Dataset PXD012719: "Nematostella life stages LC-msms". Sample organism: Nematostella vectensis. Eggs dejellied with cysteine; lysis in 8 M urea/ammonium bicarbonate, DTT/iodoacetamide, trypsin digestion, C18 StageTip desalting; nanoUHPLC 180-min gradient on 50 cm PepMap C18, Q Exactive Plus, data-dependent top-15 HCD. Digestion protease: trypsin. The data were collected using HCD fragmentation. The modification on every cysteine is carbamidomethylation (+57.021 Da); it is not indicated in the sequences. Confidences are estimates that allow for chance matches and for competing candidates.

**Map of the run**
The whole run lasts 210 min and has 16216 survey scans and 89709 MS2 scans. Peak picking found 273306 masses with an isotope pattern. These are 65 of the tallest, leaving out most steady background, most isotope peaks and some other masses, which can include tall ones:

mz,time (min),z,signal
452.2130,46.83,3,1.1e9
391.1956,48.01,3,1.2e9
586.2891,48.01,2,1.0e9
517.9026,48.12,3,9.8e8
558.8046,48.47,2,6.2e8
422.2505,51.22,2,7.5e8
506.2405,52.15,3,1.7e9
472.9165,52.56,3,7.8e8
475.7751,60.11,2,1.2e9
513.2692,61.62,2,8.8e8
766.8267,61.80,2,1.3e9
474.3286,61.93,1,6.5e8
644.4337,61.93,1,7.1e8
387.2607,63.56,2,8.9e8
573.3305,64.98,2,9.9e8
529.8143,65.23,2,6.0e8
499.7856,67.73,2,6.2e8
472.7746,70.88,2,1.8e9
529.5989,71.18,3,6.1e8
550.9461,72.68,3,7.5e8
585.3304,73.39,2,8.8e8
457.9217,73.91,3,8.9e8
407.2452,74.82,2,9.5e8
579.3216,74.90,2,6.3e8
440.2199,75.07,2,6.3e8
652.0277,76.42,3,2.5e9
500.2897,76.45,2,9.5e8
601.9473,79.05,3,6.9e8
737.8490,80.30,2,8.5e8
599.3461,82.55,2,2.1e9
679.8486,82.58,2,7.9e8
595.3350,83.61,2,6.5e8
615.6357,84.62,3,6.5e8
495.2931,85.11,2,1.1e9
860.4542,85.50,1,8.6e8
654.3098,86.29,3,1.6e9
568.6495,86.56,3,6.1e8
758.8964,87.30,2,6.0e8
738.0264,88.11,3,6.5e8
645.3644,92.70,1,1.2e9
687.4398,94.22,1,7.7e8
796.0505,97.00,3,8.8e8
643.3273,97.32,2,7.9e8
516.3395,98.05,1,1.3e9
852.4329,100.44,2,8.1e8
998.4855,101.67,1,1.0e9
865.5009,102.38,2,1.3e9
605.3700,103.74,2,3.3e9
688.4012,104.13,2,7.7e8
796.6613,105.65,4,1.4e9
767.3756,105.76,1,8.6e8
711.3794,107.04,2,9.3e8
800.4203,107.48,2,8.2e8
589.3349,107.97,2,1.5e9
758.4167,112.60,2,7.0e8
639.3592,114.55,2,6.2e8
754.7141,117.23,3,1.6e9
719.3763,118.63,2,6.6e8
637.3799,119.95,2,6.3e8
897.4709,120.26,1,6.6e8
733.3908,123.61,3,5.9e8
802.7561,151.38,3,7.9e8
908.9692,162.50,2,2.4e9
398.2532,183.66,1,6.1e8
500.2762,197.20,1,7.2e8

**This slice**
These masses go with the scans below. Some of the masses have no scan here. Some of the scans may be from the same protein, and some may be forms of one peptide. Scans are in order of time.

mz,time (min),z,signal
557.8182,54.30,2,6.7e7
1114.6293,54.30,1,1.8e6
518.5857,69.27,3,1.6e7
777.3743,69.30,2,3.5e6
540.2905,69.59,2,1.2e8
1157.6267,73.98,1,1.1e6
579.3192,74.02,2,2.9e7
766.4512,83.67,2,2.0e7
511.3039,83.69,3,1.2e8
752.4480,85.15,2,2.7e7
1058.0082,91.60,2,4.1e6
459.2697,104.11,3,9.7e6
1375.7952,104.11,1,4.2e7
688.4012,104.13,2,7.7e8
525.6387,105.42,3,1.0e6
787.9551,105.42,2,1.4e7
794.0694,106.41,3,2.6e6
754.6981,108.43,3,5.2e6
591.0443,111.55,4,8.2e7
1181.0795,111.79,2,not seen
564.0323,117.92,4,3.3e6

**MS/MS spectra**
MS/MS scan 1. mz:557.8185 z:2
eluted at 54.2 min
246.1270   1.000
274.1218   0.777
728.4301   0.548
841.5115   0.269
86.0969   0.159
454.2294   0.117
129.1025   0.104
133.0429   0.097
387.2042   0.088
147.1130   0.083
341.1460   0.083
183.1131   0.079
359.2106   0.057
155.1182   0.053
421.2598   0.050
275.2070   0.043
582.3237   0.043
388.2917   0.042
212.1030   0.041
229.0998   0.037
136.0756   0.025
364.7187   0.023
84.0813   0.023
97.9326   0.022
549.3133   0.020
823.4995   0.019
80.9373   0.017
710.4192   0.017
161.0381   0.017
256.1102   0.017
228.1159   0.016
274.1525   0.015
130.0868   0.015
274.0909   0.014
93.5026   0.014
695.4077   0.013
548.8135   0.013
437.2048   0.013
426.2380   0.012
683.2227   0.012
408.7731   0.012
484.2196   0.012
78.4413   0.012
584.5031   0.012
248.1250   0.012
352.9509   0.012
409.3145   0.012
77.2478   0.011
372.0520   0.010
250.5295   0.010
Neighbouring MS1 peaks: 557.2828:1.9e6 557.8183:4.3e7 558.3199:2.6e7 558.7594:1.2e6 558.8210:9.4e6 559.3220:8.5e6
What each peak is:
* 147.1130 = y1
* 275.2070 = y2
* 388.2917 = y3
* 728.4301 = y6
* 364.7187 = y6(2+)
* 841.5115 = y7
* 421.2598 = y7(2+)
* 274.1218 = b2
* 387.2042 = b3
* 129.1025 = y1-H2O
* 130.0868 = y1-NH3
* 710.4192 = y6-H2O
* 823.4995 = y7-H2O
* 256.1102 = b2-H2O
* 133.0429 = a1
* 246.1270 = a2
* 359.2106 = a3
* 548.8135 = parent-H2O(2+)
* 212.1030 = int(PN)
* 341.1460 = int(PNE)
* 454.2294 = int(IPNE)
* 582.3237 = int(PNELK)
* 84.0813 = imm(K-NH3)
* 86.0969 = imm(L/I)
Proposed peptide: CIIPNELKK (99%)

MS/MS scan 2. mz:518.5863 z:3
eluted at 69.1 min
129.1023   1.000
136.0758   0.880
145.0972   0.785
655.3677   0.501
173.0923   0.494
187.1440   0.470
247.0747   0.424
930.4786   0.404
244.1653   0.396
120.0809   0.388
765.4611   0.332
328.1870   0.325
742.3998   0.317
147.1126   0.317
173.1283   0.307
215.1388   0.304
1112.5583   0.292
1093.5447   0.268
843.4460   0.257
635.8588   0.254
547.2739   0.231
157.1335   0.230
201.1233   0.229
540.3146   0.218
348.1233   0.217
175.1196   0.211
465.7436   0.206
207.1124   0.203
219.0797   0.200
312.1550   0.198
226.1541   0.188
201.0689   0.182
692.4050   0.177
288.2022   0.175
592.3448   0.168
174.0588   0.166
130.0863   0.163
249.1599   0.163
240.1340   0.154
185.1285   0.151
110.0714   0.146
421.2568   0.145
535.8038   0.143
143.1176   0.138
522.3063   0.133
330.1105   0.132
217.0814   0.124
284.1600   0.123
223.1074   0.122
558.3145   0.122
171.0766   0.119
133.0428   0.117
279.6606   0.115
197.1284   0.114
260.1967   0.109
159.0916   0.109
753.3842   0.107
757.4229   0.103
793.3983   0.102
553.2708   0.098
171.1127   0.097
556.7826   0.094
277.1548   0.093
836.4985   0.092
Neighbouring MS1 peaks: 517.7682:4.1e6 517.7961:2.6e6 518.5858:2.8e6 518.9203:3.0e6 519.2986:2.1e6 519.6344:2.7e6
What each peak is:
* 175.1196 = y1
* 421.2568 = y3
* 558.3145 = y4
* 279.6606 = y4(2+)
* 655.3677 = y5
* 328.1870 = y5(2+)
* 742.3998 = y6
* 843.4460 = y7
* 930.4786 = y8
* 465.7436 = y8(2+)
* 1093.5447 = y9
* 547.2739 = y9(2+)
* 247.0747 = b2
* 348.1233 = b3
* 330.1105 = b3-H2O
* 219.0797 = a2
* 110.0714 = imm(H)
* 120.0809 = imm(F)
* 136.0758 = imm(Y)
Proposed peptide: MDTLYSTSPHFVR (99%)

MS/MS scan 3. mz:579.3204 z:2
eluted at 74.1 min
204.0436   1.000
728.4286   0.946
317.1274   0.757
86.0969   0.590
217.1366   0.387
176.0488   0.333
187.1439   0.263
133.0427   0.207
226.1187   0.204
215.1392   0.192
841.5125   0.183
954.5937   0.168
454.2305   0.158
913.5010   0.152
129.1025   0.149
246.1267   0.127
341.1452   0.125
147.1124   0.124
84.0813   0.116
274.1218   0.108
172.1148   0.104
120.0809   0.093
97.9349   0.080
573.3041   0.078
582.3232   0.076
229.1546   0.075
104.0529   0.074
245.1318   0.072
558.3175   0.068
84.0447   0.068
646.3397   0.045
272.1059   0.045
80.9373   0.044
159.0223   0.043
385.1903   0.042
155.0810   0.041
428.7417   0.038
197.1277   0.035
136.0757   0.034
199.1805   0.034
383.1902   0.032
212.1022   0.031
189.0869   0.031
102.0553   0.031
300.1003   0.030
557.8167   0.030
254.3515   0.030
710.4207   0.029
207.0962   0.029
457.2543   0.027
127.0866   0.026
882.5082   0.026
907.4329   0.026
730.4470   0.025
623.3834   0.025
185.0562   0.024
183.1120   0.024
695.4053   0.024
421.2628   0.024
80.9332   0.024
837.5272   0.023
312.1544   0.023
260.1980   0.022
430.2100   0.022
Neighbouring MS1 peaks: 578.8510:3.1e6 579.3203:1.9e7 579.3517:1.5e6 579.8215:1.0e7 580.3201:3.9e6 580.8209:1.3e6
Relative to scan 1, the neutral mass is about 43.00 Da heavier. The peaks in common include scan 1's y1, y6, y7 and y7(2+). Shifted by that mass: scan 1's b2 to 317.1274, b3 to 430.2100.
What each peak is:
* 147.1124 = y1
* 728.4286 = y6
* 841.5125 = y7
* 421.2628 = y7(2+)
* 954.5937 = y8
* 204.0436 = b1
* 317.1274 = b2
* 430.2100 = b3
* 129.1025 = y1-H2O
* 710.4207 = y6-H2O
* 176.0488 = a1
* 212.1022 = int(PN)
* 341.1452 = int(PNE)
* 454.2305 = int(IPNE)
* 582.3232 = int(PNELK)
* 84.0447 = imm(E-H2O)
* 84.0813 = imm(K-NH3)
* 86.0969 = imm(L/I)
* 102.0553 = imm(E)
* 133.0427 = imm(C(cam))
Proposed peptide: (carb)-CIIPNELKK (90%)

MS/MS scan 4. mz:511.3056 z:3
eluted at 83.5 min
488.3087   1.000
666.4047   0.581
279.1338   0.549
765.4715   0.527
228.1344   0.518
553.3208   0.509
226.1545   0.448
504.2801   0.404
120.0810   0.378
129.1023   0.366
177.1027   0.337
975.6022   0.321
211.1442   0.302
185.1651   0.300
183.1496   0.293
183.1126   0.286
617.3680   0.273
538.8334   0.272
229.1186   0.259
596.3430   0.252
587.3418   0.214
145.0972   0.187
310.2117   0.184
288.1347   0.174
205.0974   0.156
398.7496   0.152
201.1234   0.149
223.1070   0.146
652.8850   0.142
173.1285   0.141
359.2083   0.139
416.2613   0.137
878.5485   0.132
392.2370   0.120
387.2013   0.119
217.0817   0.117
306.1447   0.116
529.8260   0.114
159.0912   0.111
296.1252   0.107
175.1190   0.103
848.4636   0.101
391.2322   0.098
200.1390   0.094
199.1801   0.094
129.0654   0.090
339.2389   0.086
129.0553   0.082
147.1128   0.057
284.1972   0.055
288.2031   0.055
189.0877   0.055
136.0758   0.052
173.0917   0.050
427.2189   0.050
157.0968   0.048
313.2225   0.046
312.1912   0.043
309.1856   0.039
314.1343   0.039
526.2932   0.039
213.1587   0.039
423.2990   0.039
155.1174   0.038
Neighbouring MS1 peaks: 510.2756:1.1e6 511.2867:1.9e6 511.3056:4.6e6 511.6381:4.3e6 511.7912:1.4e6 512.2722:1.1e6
What each peak is:
* 175.1190 = y1
* 288.2031 = y2
* 416.2613 = y3
* 553.3208 = y4
* 666.4047 = y5
* 765.4715 = y6
* 878.5485 = y7
* 975.6022 = y8
* 488.3087 = y8(2+)
* 538.8334 = y9(2+)
* 596.3430 = y10(2+)
* 652.8850 = y11(2+)
* 129.0654 = b2
* 228.1344 = b3
* 529.8260 = y9-H2O(2+)
* 587.3418 = y10-H2O(2+)
* 200.1390 = a3
* 129.1023 = int(GV-CO)
* 157.0968 = int(GV)
* 183.1496 = int(PL-CO)
* 185.1651 = int(VI-CO)
* 189.0877 = int(DT-CO)
* 201.1234 = int(ID-CO)
* 211.1442 = int(PL)
* 213.1587 = int(VI)
* 217.0817 = int(DT)
* 229.1186 = int(ID)
* 296.1252 = int(DTP-H2O)
* 310.2117 = int(PLV)
* 312.1912 = int(TPL)
* 314.1343 = int(DTP)
* 423.2990 = int(PLVI)
* 427.2189 = int(IDTP)
Proposed peptide: AGVIDTPLVIHQLR (99%)

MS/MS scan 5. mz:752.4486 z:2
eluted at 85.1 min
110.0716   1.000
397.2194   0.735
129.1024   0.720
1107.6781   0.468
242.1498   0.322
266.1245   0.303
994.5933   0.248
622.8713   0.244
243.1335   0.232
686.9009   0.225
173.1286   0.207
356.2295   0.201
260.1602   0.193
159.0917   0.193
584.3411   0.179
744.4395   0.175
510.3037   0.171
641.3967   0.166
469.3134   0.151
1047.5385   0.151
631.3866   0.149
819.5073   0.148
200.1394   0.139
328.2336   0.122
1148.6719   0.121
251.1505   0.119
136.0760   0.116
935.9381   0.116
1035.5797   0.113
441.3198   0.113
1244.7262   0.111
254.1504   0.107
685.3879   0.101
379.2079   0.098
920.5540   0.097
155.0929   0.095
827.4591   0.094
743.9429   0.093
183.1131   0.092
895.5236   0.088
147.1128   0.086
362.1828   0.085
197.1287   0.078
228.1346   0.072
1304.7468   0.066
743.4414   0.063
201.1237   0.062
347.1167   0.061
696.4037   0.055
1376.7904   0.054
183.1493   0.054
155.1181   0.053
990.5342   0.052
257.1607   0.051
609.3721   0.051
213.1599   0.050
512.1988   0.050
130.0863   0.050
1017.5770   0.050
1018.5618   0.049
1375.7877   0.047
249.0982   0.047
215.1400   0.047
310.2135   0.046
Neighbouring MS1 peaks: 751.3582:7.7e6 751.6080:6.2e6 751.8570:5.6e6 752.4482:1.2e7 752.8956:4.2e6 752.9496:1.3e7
What each peak is:
* 260.1602 = y2
* 397.2194 = y3
* 510.3037 = y4
* 609.3721 = y5
* 819.5073 = y7
* 920.5540 = y8
* 1035.5797 = y9
* 1148.6719 = y10
* 1304.7468 = y12
* 1375.7877 = y13
* 200.1394 = b2
* 257.1607 = b3
* 356.2295 = b4
* 469.3134 = b5
* 584.3411 = b6
* 685.3879 = b7
* 895.5236 = b9
* 994.5933 = b10
* 1107.6781 = b11
* 1244.7262 = b12
* 622.8713 = b12(2+)
* 686.9009 = b13(2+)
* 242.1498 = y2-H2O
* 243.1335 = y2-NH3
* 379.2079 = y3-H2O
* 1017.5770 = y9-H2O
* 1018.5618 = y9-NH3
* 183.1131 = b2-NH3
* 328.2336 = a4
* 441.3198 = a5
* 743.4414 = parent-H2O(2+)
* 213.1599 = int(VI)
* 228.1346 = int(AGV)
* 251.1505 = int(IH)
* 266.1245 = int(HQ)
* 310.2135 = int(PLV)
* 110.0716 = imm(H)
* 743.9429 = parent-H2O(2+) M+1
* 1376.7904 = y13 M+1
Proposed peptide: KAGVIDTPLVIHQL (99%)

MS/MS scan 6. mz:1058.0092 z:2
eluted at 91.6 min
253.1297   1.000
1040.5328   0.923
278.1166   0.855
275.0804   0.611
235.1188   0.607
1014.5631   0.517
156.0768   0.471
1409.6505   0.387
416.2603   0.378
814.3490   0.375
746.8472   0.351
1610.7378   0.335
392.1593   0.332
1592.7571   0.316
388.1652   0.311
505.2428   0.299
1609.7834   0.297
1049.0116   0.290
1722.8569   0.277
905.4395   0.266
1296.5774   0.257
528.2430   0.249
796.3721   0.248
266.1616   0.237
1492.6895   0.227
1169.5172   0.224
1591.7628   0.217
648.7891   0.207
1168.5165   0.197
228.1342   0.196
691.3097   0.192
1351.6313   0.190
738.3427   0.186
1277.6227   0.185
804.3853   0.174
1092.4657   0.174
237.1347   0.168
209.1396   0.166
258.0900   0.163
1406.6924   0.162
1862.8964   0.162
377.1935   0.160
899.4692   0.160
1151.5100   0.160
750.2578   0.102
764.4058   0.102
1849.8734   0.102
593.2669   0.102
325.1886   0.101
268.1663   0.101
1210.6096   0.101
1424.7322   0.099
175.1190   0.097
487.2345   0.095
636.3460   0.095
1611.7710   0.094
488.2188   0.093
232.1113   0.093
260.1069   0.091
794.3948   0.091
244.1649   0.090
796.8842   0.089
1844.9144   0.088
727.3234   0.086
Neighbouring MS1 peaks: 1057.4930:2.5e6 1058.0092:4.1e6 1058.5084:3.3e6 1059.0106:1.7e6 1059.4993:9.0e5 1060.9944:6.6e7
What each peak is:
* 156.0768 = y1
* 253.1297 = y2
* 528.2430 = y5
* 691.3097 = y6
* 804.3853 = y7
* 905.4395 = y8
* 1151.5100 = y10
* 1351.6313 = y12
* 1592.7571 = y14
* 796.8842 = y14(2+)
* 1849.8734 = y16
* 266.1616 = b2
* 636.3460 = b5
* 764.4058 = b6
* 1424.7322 = b12
* 794.3948 = b13(2+)
* 1862.8964 = b16
* 235.1188 = y2-H2O
* 377.1935 = b3-H2O
* 1406.6924 = b12-H2O
* 1049.0116 = parent-H2O(2+)
Proposed peptide: HKEQLQSLMDTLYSTSPH (99%)

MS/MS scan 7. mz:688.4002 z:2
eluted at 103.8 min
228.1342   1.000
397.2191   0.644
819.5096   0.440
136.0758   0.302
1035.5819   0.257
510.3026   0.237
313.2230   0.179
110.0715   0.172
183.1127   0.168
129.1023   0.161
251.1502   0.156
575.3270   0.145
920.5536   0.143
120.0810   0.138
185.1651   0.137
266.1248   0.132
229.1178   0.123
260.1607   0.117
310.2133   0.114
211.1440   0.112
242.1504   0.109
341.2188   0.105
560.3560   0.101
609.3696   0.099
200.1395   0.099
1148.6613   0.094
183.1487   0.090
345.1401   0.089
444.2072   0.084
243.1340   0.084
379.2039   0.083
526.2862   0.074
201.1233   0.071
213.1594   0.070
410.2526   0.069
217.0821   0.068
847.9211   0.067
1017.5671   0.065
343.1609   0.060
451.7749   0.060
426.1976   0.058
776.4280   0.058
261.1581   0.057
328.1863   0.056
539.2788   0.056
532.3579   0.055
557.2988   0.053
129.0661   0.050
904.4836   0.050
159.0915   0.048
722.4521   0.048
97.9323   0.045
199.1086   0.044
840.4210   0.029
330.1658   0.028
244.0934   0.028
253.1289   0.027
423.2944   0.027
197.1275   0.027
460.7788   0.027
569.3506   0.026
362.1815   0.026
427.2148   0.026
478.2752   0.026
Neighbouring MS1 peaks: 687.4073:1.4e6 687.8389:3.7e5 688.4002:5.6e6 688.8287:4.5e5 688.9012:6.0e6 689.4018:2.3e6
Relative to scan 5, the neutral mass is about 128.10 Da lighter. The peaks in common include that scan's y2, y3, y4, y5, y7, y8, y9 and y10. Moved by the same mass: that scan's b3 to 129.0661 (b2 here), b4 to 228.1342 (b3 here), b5 to 341.2188 (b4 here), b7 to 557.2988 (b6 here).
What each peak is:
* 260.1607 = y2
* 397.2191 = y3
* 510.3026 = y4
* 609.3696 = y5
* 722.4521 = y6
* 819.5096 = y7
* 410.2526 = y7(2+)
* 920.5536 = y8
* 460.7788 = y8(2+)
* 1035.5819 = y9
* 1148.6613 = y10
* 129.0661 = b2
* 228.1342 = b3
* 341.2188 = b4
* 557.2988 = b6
* 242.1504 = y2-H2O
* 243.1340 = y2-NH3
* 451.7749 = y8-H2O(2+)
* 1017.5671 = y9-H2O
* 539.2788 = b6-H2O
* 200.1395 = a3
* 313.2230 = a4
* 183.1487 = int(PL-CO)
* 185.1651 = int(VI-CO)
* 199.1086 = int(TP)
* 201.1233 = int(ID-CO)
* 211.1440 = int(PL)
* 213.1594 = int(VI)
* 217.0821 = int(DT)
* 229.1178 = int(ID)
* 251.1502 = int(IH)
* 266.1248 = int(HQ)
* 310.2133 = int(PLV)
* 328.1863 = int(VID)
* 330.1658 = int(IDT)
* 423.2944 = int(PLVI)
* 427.2148 = int(IDTP)
* 478.2752 = int(VIHQ)
* 560.3560 = int(PLVIH)
* 110.0715 = imm(H)
Proposed peptide: AGVIDTPLVIHQL (99%)

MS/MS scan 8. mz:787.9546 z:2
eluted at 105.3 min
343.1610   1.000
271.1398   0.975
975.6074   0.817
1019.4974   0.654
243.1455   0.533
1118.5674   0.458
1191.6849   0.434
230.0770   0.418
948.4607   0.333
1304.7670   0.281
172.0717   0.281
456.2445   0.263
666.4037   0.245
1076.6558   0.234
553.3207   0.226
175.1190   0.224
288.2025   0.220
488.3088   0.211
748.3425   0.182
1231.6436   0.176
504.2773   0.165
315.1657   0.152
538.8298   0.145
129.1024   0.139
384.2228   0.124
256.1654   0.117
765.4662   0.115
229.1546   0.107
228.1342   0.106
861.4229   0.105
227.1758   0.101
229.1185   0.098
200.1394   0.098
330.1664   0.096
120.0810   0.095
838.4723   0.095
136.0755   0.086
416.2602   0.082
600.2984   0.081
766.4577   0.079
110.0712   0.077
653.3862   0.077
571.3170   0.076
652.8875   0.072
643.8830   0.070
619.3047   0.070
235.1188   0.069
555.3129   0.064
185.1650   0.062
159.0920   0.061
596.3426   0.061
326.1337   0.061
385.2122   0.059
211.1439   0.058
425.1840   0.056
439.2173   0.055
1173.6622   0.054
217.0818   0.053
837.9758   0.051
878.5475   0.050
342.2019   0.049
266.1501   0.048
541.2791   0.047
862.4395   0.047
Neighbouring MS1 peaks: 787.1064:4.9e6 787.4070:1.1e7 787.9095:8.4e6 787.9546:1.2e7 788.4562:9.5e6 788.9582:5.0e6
Relative to scan 4, the neutral mass is about 43.00 Da heavier. Recurring here: that scan's y5, y6, y7, y8, y8(2+), y9(2+), y10(2+) and y11(2+). Moved by the same mass: that scan's b3 to 271.1398.
What each peak is:
* 175.1190 = y1
* 288.2025 = y2
* 416.2602 = y3
* 553.3207 = y4
* 666.4037 = y5
* 765.4662 = y6
* 878.5475 = y7
* 975.6074 = y8
* 488.3088 = y8(2+)
* 1076.6558 = y9
* 538.8298 = y9(2+)
* 1191.6849 = y10
* 596.3426 = y10(2+)
* 1304.7670 = y11
* 652.8875 = y11(2+)
* 172.0717 = b2
* 271.1398 = b3
* 384.2228 = b4
* 600.2984 = b6
* 1173.6622 = y10-H2O
* 643.8830 = y11-H2O(2+)
* 571.3170 = b11-H2O(2+)
* 243.1455 = a3
* 211.1439 = int(PL)
* 217.0818 = int(DT)
* 229.1185 = int(ID)
* 330.1664 = int(IDT)
* 110.0712 = imm(H)
* 653.3862 = y11(2+) M+1
Proposed peptide: (carb)-AGVIDTPLVIHQLR (85%)

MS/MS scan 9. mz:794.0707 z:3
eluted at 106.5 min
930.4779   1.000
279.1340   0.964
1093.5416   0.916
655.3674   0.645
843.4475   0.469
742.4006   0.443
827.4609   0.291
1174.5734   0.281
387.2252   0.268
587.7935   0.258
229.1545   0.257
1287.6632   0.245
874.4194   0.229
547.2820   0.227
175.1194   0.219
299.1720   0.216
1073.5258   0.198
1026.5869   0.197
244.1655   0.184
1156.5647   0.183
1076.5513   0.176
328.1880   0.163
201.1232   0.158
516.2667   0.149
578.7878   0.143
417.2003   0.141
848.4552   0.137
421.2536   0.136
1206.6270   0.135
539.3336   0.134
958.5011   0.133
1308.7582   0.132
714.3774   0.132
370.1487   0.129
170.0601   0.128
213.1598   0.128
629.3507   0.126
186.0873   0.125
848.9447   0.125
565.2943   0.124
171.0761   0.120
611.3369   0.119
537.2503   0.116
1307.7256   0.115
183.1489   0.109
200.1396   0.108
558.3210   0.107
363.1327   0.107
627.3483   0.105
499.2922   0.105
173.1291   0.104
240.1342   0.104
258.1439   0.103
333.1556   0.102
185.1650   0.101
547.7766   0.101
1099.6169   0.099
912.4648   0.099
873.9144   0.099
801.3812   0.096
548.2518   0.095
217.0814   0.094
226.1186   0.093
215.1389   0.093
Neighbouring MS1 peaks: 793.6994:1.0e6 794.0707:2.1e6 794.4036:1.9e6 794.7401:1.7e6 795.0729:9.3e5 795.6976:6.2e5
Relative to scan 2, the neutral mass is about 826.45 Da heavier. Recurring here: scan 2's y4, y5, y5(2+), y6, y7, y8, y9 and y9(2+). Moved by the same mass: scan 2's b2 to 1073.5258 (b9 here), b3 to 1174.5734 (b10 here).
What each peak is:
* 175.1194 = y1
* 421.2536 = y3
* 558.3210 = y4
* 655.3674 = y5
* 328.1880 = y5(2+)
* 742.4006 = y6
* 843.4475 = y7
* 930.4779 = y8
* 1093.5416 = y9
* 547.2820 = y9(2+)
* 1206.6270 = y10
* 258.1439 = b2
* 499.2922 = b4
* 627.3483 = b5
* 714.3774 = b6
* 827.4609 = b7
* 958.5011 = b8
* 1073.5258 = b9
* 1174.5734 = b10
* 587.7935 = b10(2+)
* 1287.6632 = b11
* 912.4648 = y8-H2O
* 240.1342 = b2-H2O
* 1156.5647 = b10-H2O
* 578.7878 = b10-H2O(2+)
* 173.1291 = int(SL-CO)
* 201.1232 = int(SL)
* 215.1389 = int(TL)
* 217.0814 = int(DT)
Proposed peptide: KEQLQSLMDTLYSTSPHFVR (99%)

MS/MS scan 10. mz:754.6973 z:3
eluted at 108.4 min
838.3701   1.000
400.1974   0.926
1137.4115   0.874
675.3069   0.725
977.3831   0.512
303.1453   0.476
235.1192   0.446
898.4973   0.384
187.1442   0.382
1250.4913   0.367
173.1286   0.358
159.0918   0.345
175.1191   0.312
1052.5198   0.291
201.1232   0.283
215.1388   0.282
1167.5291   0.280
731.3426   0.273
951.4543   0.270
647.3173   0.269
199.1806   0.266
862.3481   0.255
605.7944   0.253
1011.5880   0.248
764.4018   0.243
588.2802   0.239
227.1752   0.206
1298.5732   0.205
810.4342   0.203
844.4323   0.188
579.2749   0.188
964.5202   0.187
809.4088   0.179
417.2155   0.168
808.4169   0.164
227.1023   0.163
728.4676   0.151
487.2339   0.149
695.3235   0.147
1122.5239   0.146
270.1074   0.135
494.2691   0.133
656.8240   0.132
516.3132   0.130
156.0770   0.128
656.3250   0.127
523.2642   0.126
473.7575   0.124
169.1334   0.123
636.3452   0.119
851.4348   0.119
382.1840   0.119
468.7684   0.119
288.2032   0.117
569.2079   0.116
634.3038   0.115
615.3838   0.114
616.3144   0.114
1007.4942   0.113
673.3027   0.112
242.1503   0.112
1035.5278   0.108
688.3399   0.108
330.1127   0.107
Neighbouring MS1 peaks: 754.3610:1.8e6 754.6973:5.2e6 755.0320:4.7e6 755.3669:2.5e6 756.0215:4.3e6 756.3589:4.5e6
Against scan 6, the neutral mass is about 147.07 Da heavier. Recurring here: scan 6's b5 and b6. Moved by the same mass: scan 6's y1 to 303.1453 (y2 here), y2 to 400.1974 (y3 here), y5 to 675.3069 (y6 here), y6 to 838.3701 (y7 here), y7 to 951.4543 (y8 here).
What each peak is:
* 303.1453 = y2
* 400.1974 = y3
* 487.2339 = y4
* 588.2802 = y5
* 675.3069 = y6
* 838.3701 = y7
* 951.4543 = y8
* 1167.5291 = y10
* 1298.5732 = y11
* 523.2642 = b4
* 636.3452 = b5
* 764.4018 = b6
* 851.4348 = b7
* 964.5202 = b8
* 605.7944 = b10(2+)
* 656.3250 = b11(2+)
* 382.1840 = y3-H2O
* 417.2155 = b7-H2O(2+)
* 473.7575 = b8-H2O(2+)
* 647.3173 = b11-H2O(2+)
* 656.8240 = b11(2+) M+1
Proposed peptide: HKEQLQSLMDTLYSTSPHF (99%)

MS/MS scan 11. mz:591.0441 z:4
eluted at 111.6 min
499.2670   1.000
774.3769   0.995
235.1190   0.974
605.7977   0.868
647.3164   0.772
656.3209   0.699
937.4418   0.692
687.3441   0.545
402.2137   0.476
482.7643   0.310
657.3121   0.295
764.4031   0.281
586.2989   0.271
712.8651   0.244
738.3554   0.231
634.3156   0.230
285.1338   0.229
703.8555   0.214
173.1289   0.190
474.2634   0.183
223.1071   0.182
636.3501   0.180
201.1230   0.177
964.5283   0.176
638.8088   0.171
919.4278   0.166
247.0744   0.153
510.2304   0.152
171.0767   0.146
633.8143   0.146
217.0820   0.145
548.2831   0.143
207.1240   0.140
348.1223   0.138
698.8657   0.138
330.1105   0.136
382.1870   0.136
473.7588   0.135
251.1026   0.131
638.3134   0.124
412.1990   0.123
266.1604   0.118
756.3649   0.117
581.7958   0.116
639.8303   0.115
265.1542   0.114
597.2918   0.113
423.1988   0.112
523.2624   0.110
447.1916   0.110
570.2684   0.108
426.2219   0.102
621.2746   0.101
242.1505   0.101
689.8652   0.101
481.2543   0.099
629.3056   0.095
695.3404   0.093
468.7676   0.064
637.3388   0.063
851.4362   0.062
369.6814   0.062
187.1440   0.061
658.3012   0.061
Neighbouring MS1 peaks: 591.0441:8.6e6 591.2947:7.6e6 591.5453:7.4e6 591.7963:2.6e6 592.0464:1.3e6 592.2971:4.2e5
Compared with scan 10, this peptide measures about 99.08 Da heavier. Shared peaks include scan 10's b4, b5, b6, b7, b8, b10(2+) and b11(2+). Shifted by that mass: that scan's y2 to 402.2137 (y3 here), y3 to 499.2670 (y4 here), y4 to 586.2989 (y5 here), y5 to 687.3441 (y6 here), y6 to 774.3769 (y7 here).
What each peak is:
* 265.1542 = y2
* 402.2137 = y3
* 499.2670 = y4
* 586.2989 = y5
* 687.3441 = y6
* 774.3769 = y7
* 937.4418 = y8
* 266.1604 = b2
* 523.2624 = b4
* 636.3501 = b5
* 764.4031 = b6
* 851.4362 = b7
* 426.2219 = b7(2+)
* 964.5283 = b8
* 482.7643 = b8(2+)
* 548.2831 = b9(2+)
* 605.7977 = b10(2+)
* 656.3209 = b11(2+)
* 712.8651 = b12(2+)
* 481.2543 = y4-H2O
* 756.3649 = y7-H2O
* 919.4278 = y8-H2O
* 473.7588 = b8-H2O(2+)
* 647.3164 = b11-H2O(2+)
* 703.8555 = b12-H2O(2+)
* 173.1289 = int(SL-CO)
* 201.1230 = int(SL)
* 207.1240 = int(PH-CO)
* 217.0820 = int(DT)
* 223.1071 = int(YS-CO)
* 235.1190 = int(PH)
* 242.1505 = int(QL)
* 247.0744 = int(MD)
* 251.1026 = int(YS)
* 285.1338 = int(HF)
* 330.1105 = int(MDT-H2O)
* 348.1223 = int(MDT)
* 382.1870 = int(PHF)
* 423.1988 = int(TSPH)
* 447.1916 = int(SLMD)
Proposed peptide: HKEQLQSLMDTLYSTSPHFV (99%)

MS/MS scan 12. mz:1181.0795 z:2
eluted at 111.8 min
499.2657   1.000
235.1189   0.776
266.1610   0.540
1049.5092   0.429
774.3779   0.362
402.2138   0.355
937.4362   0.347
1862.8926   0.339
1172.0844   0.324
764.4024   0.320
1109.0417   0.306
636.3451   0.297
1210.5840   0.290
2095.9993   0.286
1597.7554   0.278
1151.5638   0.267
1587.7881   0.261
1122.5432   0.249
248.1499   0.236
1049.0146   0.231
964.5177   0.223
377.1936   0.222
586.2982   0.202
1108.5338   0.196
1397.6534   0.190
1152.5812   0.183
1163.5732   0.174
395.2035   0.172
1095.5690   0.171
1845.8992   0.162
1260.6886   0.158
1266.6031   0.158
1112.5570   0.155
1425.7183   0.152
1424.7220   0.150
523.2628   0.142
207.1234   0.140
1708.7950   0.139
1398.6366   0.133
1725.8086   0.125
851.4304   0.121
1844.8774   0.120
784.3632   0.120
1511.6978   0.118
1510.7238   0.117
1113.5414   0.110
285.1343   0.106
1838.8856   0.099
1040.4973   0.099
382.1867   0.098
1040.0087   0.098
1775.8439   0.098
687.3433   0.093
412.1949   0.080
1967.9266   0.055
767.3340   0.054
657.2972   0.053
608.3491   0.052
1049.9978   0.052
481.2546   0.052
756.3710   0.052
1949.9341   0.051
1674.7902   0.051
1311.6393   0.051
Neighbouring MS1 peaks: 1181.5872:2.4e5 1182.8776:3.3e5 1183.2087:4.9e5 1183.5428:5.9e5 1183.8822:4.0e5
Same neutral mass as scan 11, at another charge and at about the same time. Recurring here: scan 11's b7, b8, y3, y4, y5, y6, y7 and y8.
What each peak is:
* 402.2138 = y3
* 499.2657 = y4
* 586.2982 = y5
* 687.3433 = y6
* 774.3779 = y7
* 937.4362 = y8
* 1151.5638 = y10
* 1266.6031 = y11
* 1397.6534 = y12
* 1510.7238 = y13
* 1597.7554 = y14
* 1725.8086 = y15
* 1838.8856 = y16
* 2095.9993 = y18
* 1112.5570 = y19(2+)
* 266.1610 = b2
* 395.2035 = b3
* 523.2628 = b4
* 636.3451 = b5
* 764.4024 = b6
* 851.4304 = b7
* 964.5177 = b8
* 1095.5690 = b9
* 1210.5840 = b10
* 1311.6393 = b11
* 1424.7220 = b12
* 1587.7881 = b13
* 1674.7902 = b14
* 1775.8439 = b15
* 1862.8926 = b16
* 1049.0146 = b18(2+)
* 1122.5432 = b19(2+)
* 481.2546 = y4-H2O
* 756.3710 = y7-H2O
* 1708.7950 = y15-NH3
* 1949.9341 = y17-NH3
* 248.1499 = b2-H2O
* 377.1936 = b3-H2O
* 1844.8774 = b16-H2O
* 1845.8992 = b16-NH3
* 1040.0087 = b18-H2O(2+)
* 1040.4973 = b18-NH3(2+)
* 1113.5414 = b19-H2O(2+)
* 608.3491 = a5
* 1172.0844 = parent-H2O(2+)
* 207.1234 = int(PH-CO)
* 235.1189 = int(PH)
* 285.1343 = int(HF)
* 382.1867 = int(PHF)
* 1049.5092 = b18(2+) M+1
* 1425.7183 = b12 M+1
Proposed peptide: HKEQLQSLMDTLYSTSPHFV (99%)

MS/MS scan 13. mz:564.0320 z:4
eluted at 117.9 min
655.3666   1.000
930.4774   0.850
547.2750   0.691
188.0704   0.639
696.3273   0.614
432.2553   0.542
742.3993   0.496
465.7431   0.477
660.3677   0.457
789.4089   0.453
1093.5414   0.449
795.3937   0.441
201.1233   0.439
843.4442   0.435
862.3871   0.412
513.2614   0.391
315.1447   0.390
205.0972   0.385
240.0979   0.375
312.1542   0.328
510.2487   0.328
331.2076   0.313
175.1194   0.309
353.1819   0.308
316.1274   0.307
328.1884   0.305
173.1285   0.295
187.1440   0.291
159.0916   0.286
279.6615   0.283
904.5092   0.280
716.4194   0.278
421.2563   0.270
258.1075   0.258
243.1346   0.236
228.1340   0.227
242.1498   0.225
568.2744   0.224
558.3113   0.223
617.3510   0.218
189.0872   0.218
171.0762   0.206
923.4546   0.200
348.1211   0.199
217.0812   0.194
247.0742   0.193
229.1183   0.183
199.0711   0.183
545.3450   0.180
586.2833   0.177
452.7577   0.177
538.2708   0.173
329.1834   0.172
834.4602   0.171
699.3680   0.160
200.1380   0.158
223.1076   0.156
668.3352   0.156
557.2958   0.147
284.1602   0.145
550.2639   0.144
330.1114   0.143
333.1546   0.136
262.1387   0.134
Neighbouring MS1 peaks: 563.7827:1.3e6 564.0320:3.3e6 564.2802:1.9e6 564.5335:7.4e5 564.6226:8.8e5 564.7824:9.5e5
What each peak is:
* 175.1194 = y1
* 421.2563 = y3
* 558.3113 = y4
* 279.6615 = y4(2+)
* 655.3666 = y5
* 328.1884 = y5(2+)
* 742.3993 = y6
* 843.4442 = y7
* 930.4774 = y8
* 465.7431 = y8(2+)
* 1093.5414 = y9
* 547.2750 = y9(2+)
* 258.1075 = b2
* 586.2833 = b5
* 699.3680 = b6
* 538.2708 = y9-H2O(2+)
* 240.0979 = b2-H2O
* 353.1819 = b3-H2O
* 568.2744 = b5-H2O
* 329.1834 = int(LQS)
* 330.1114 = int(MDT-H2O)
* 348.1211 = int(MDT)
Proposed peptide: EQLQSLMDTLYSTSPHFVR via the M+1 peak (99%)

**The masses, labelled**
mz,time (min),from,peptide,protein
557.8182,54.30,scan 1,CIIPNELKK,Myosin motor domain-containing protein (A7RUF9)
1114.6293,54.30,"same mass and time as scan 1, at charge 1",CIIPNELKK,Myosin motor domain-containing protein (A7RUF9)
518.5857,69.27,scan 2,MDTLYSTSPHFVR,Myosin motor domain-containing protein (A7RUF9)
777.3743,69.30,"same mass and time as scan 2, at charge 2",MDTLYSTSPHFVR,Myosin motor domain-containing protein (A7RUF9)
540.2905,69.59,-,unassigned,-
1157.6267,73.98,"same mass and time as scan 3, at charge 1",(carb)-CIIPNELKK,Myosin motor domain-containing protein (A7RUF9)
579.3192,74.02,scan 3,(carb)-CIIPNELKK,Myosin motor domain-containing protein (A7RUF9)
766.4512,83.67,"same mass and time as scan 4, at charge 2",AGVIDTPLVIHQLR,Myosin motor domain-containing protein (A7RUF9)
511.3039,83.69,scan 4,AGVIDTPLVIHQLR,Myosin motor domain-containing protein (A7RUF9)
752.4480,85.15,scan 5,KAGVIDTPLVIHQL,Myosin motor domain-containing protein (A7RUF9)
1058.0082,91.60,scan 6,HKEQLQSLMDTLYSTSPH,Myosin motor domain-containing protein (A7RUF9)
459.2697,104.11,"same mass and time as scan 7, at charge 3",AGVIDTPLVIHQL,Myosin motor domain-containing protein (A7RUF9)
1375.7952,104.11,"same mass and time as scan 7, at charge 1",AGVIDTPLVIHQL,Myosin motor domain-containing protein (A7RUF9)
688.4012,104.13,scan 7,AGVIDTPLVIHQL,Myosin motor domain-containing protein (A7RUF9)
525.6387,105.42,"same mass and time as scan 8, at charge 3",(carb)-AGVIDTPLVIHQLR,Myosin motor domain-containing protein (A7RUF9)
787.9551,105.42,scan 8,(carb)-AGVIDTPLVIHQLR,Myosin motor domain-containing protein (A7RUF9)
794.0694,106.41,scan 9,KEQLQSLMDTLYSTSPHFVR,Myosin motor domain-containing protein (A7RUF9)
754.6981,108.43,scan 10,HKEQLQSLMDTLYSTSPHF,Myosin motor domain-containing protein (A7RUF9)
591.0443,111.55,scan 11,HKEQLQSLMDTLYSTSPHFV,Myosin motor domain-containing protein (A7RUF9)
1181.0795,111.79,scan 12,HKEQLQSLMDTLYSTSPHFV,Myosin motor domain-containing protein (A7RUF9)
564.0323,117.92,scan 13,EQLQSLMDTLYSTSPHFVR via the M+1 peak,Myosin motor domain-containing protein (A7RUF9)

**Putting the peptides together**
- Scans 1, 2, 3, 4, 5, 6, 7, 8, 9, 10, 11, 12 and 13: 10 peptides of Myosin motor domain-containing protein (NEMVEDRAFT_v1g4553, A7RUF9). These scans cover residues 120-163 of its 168 residues.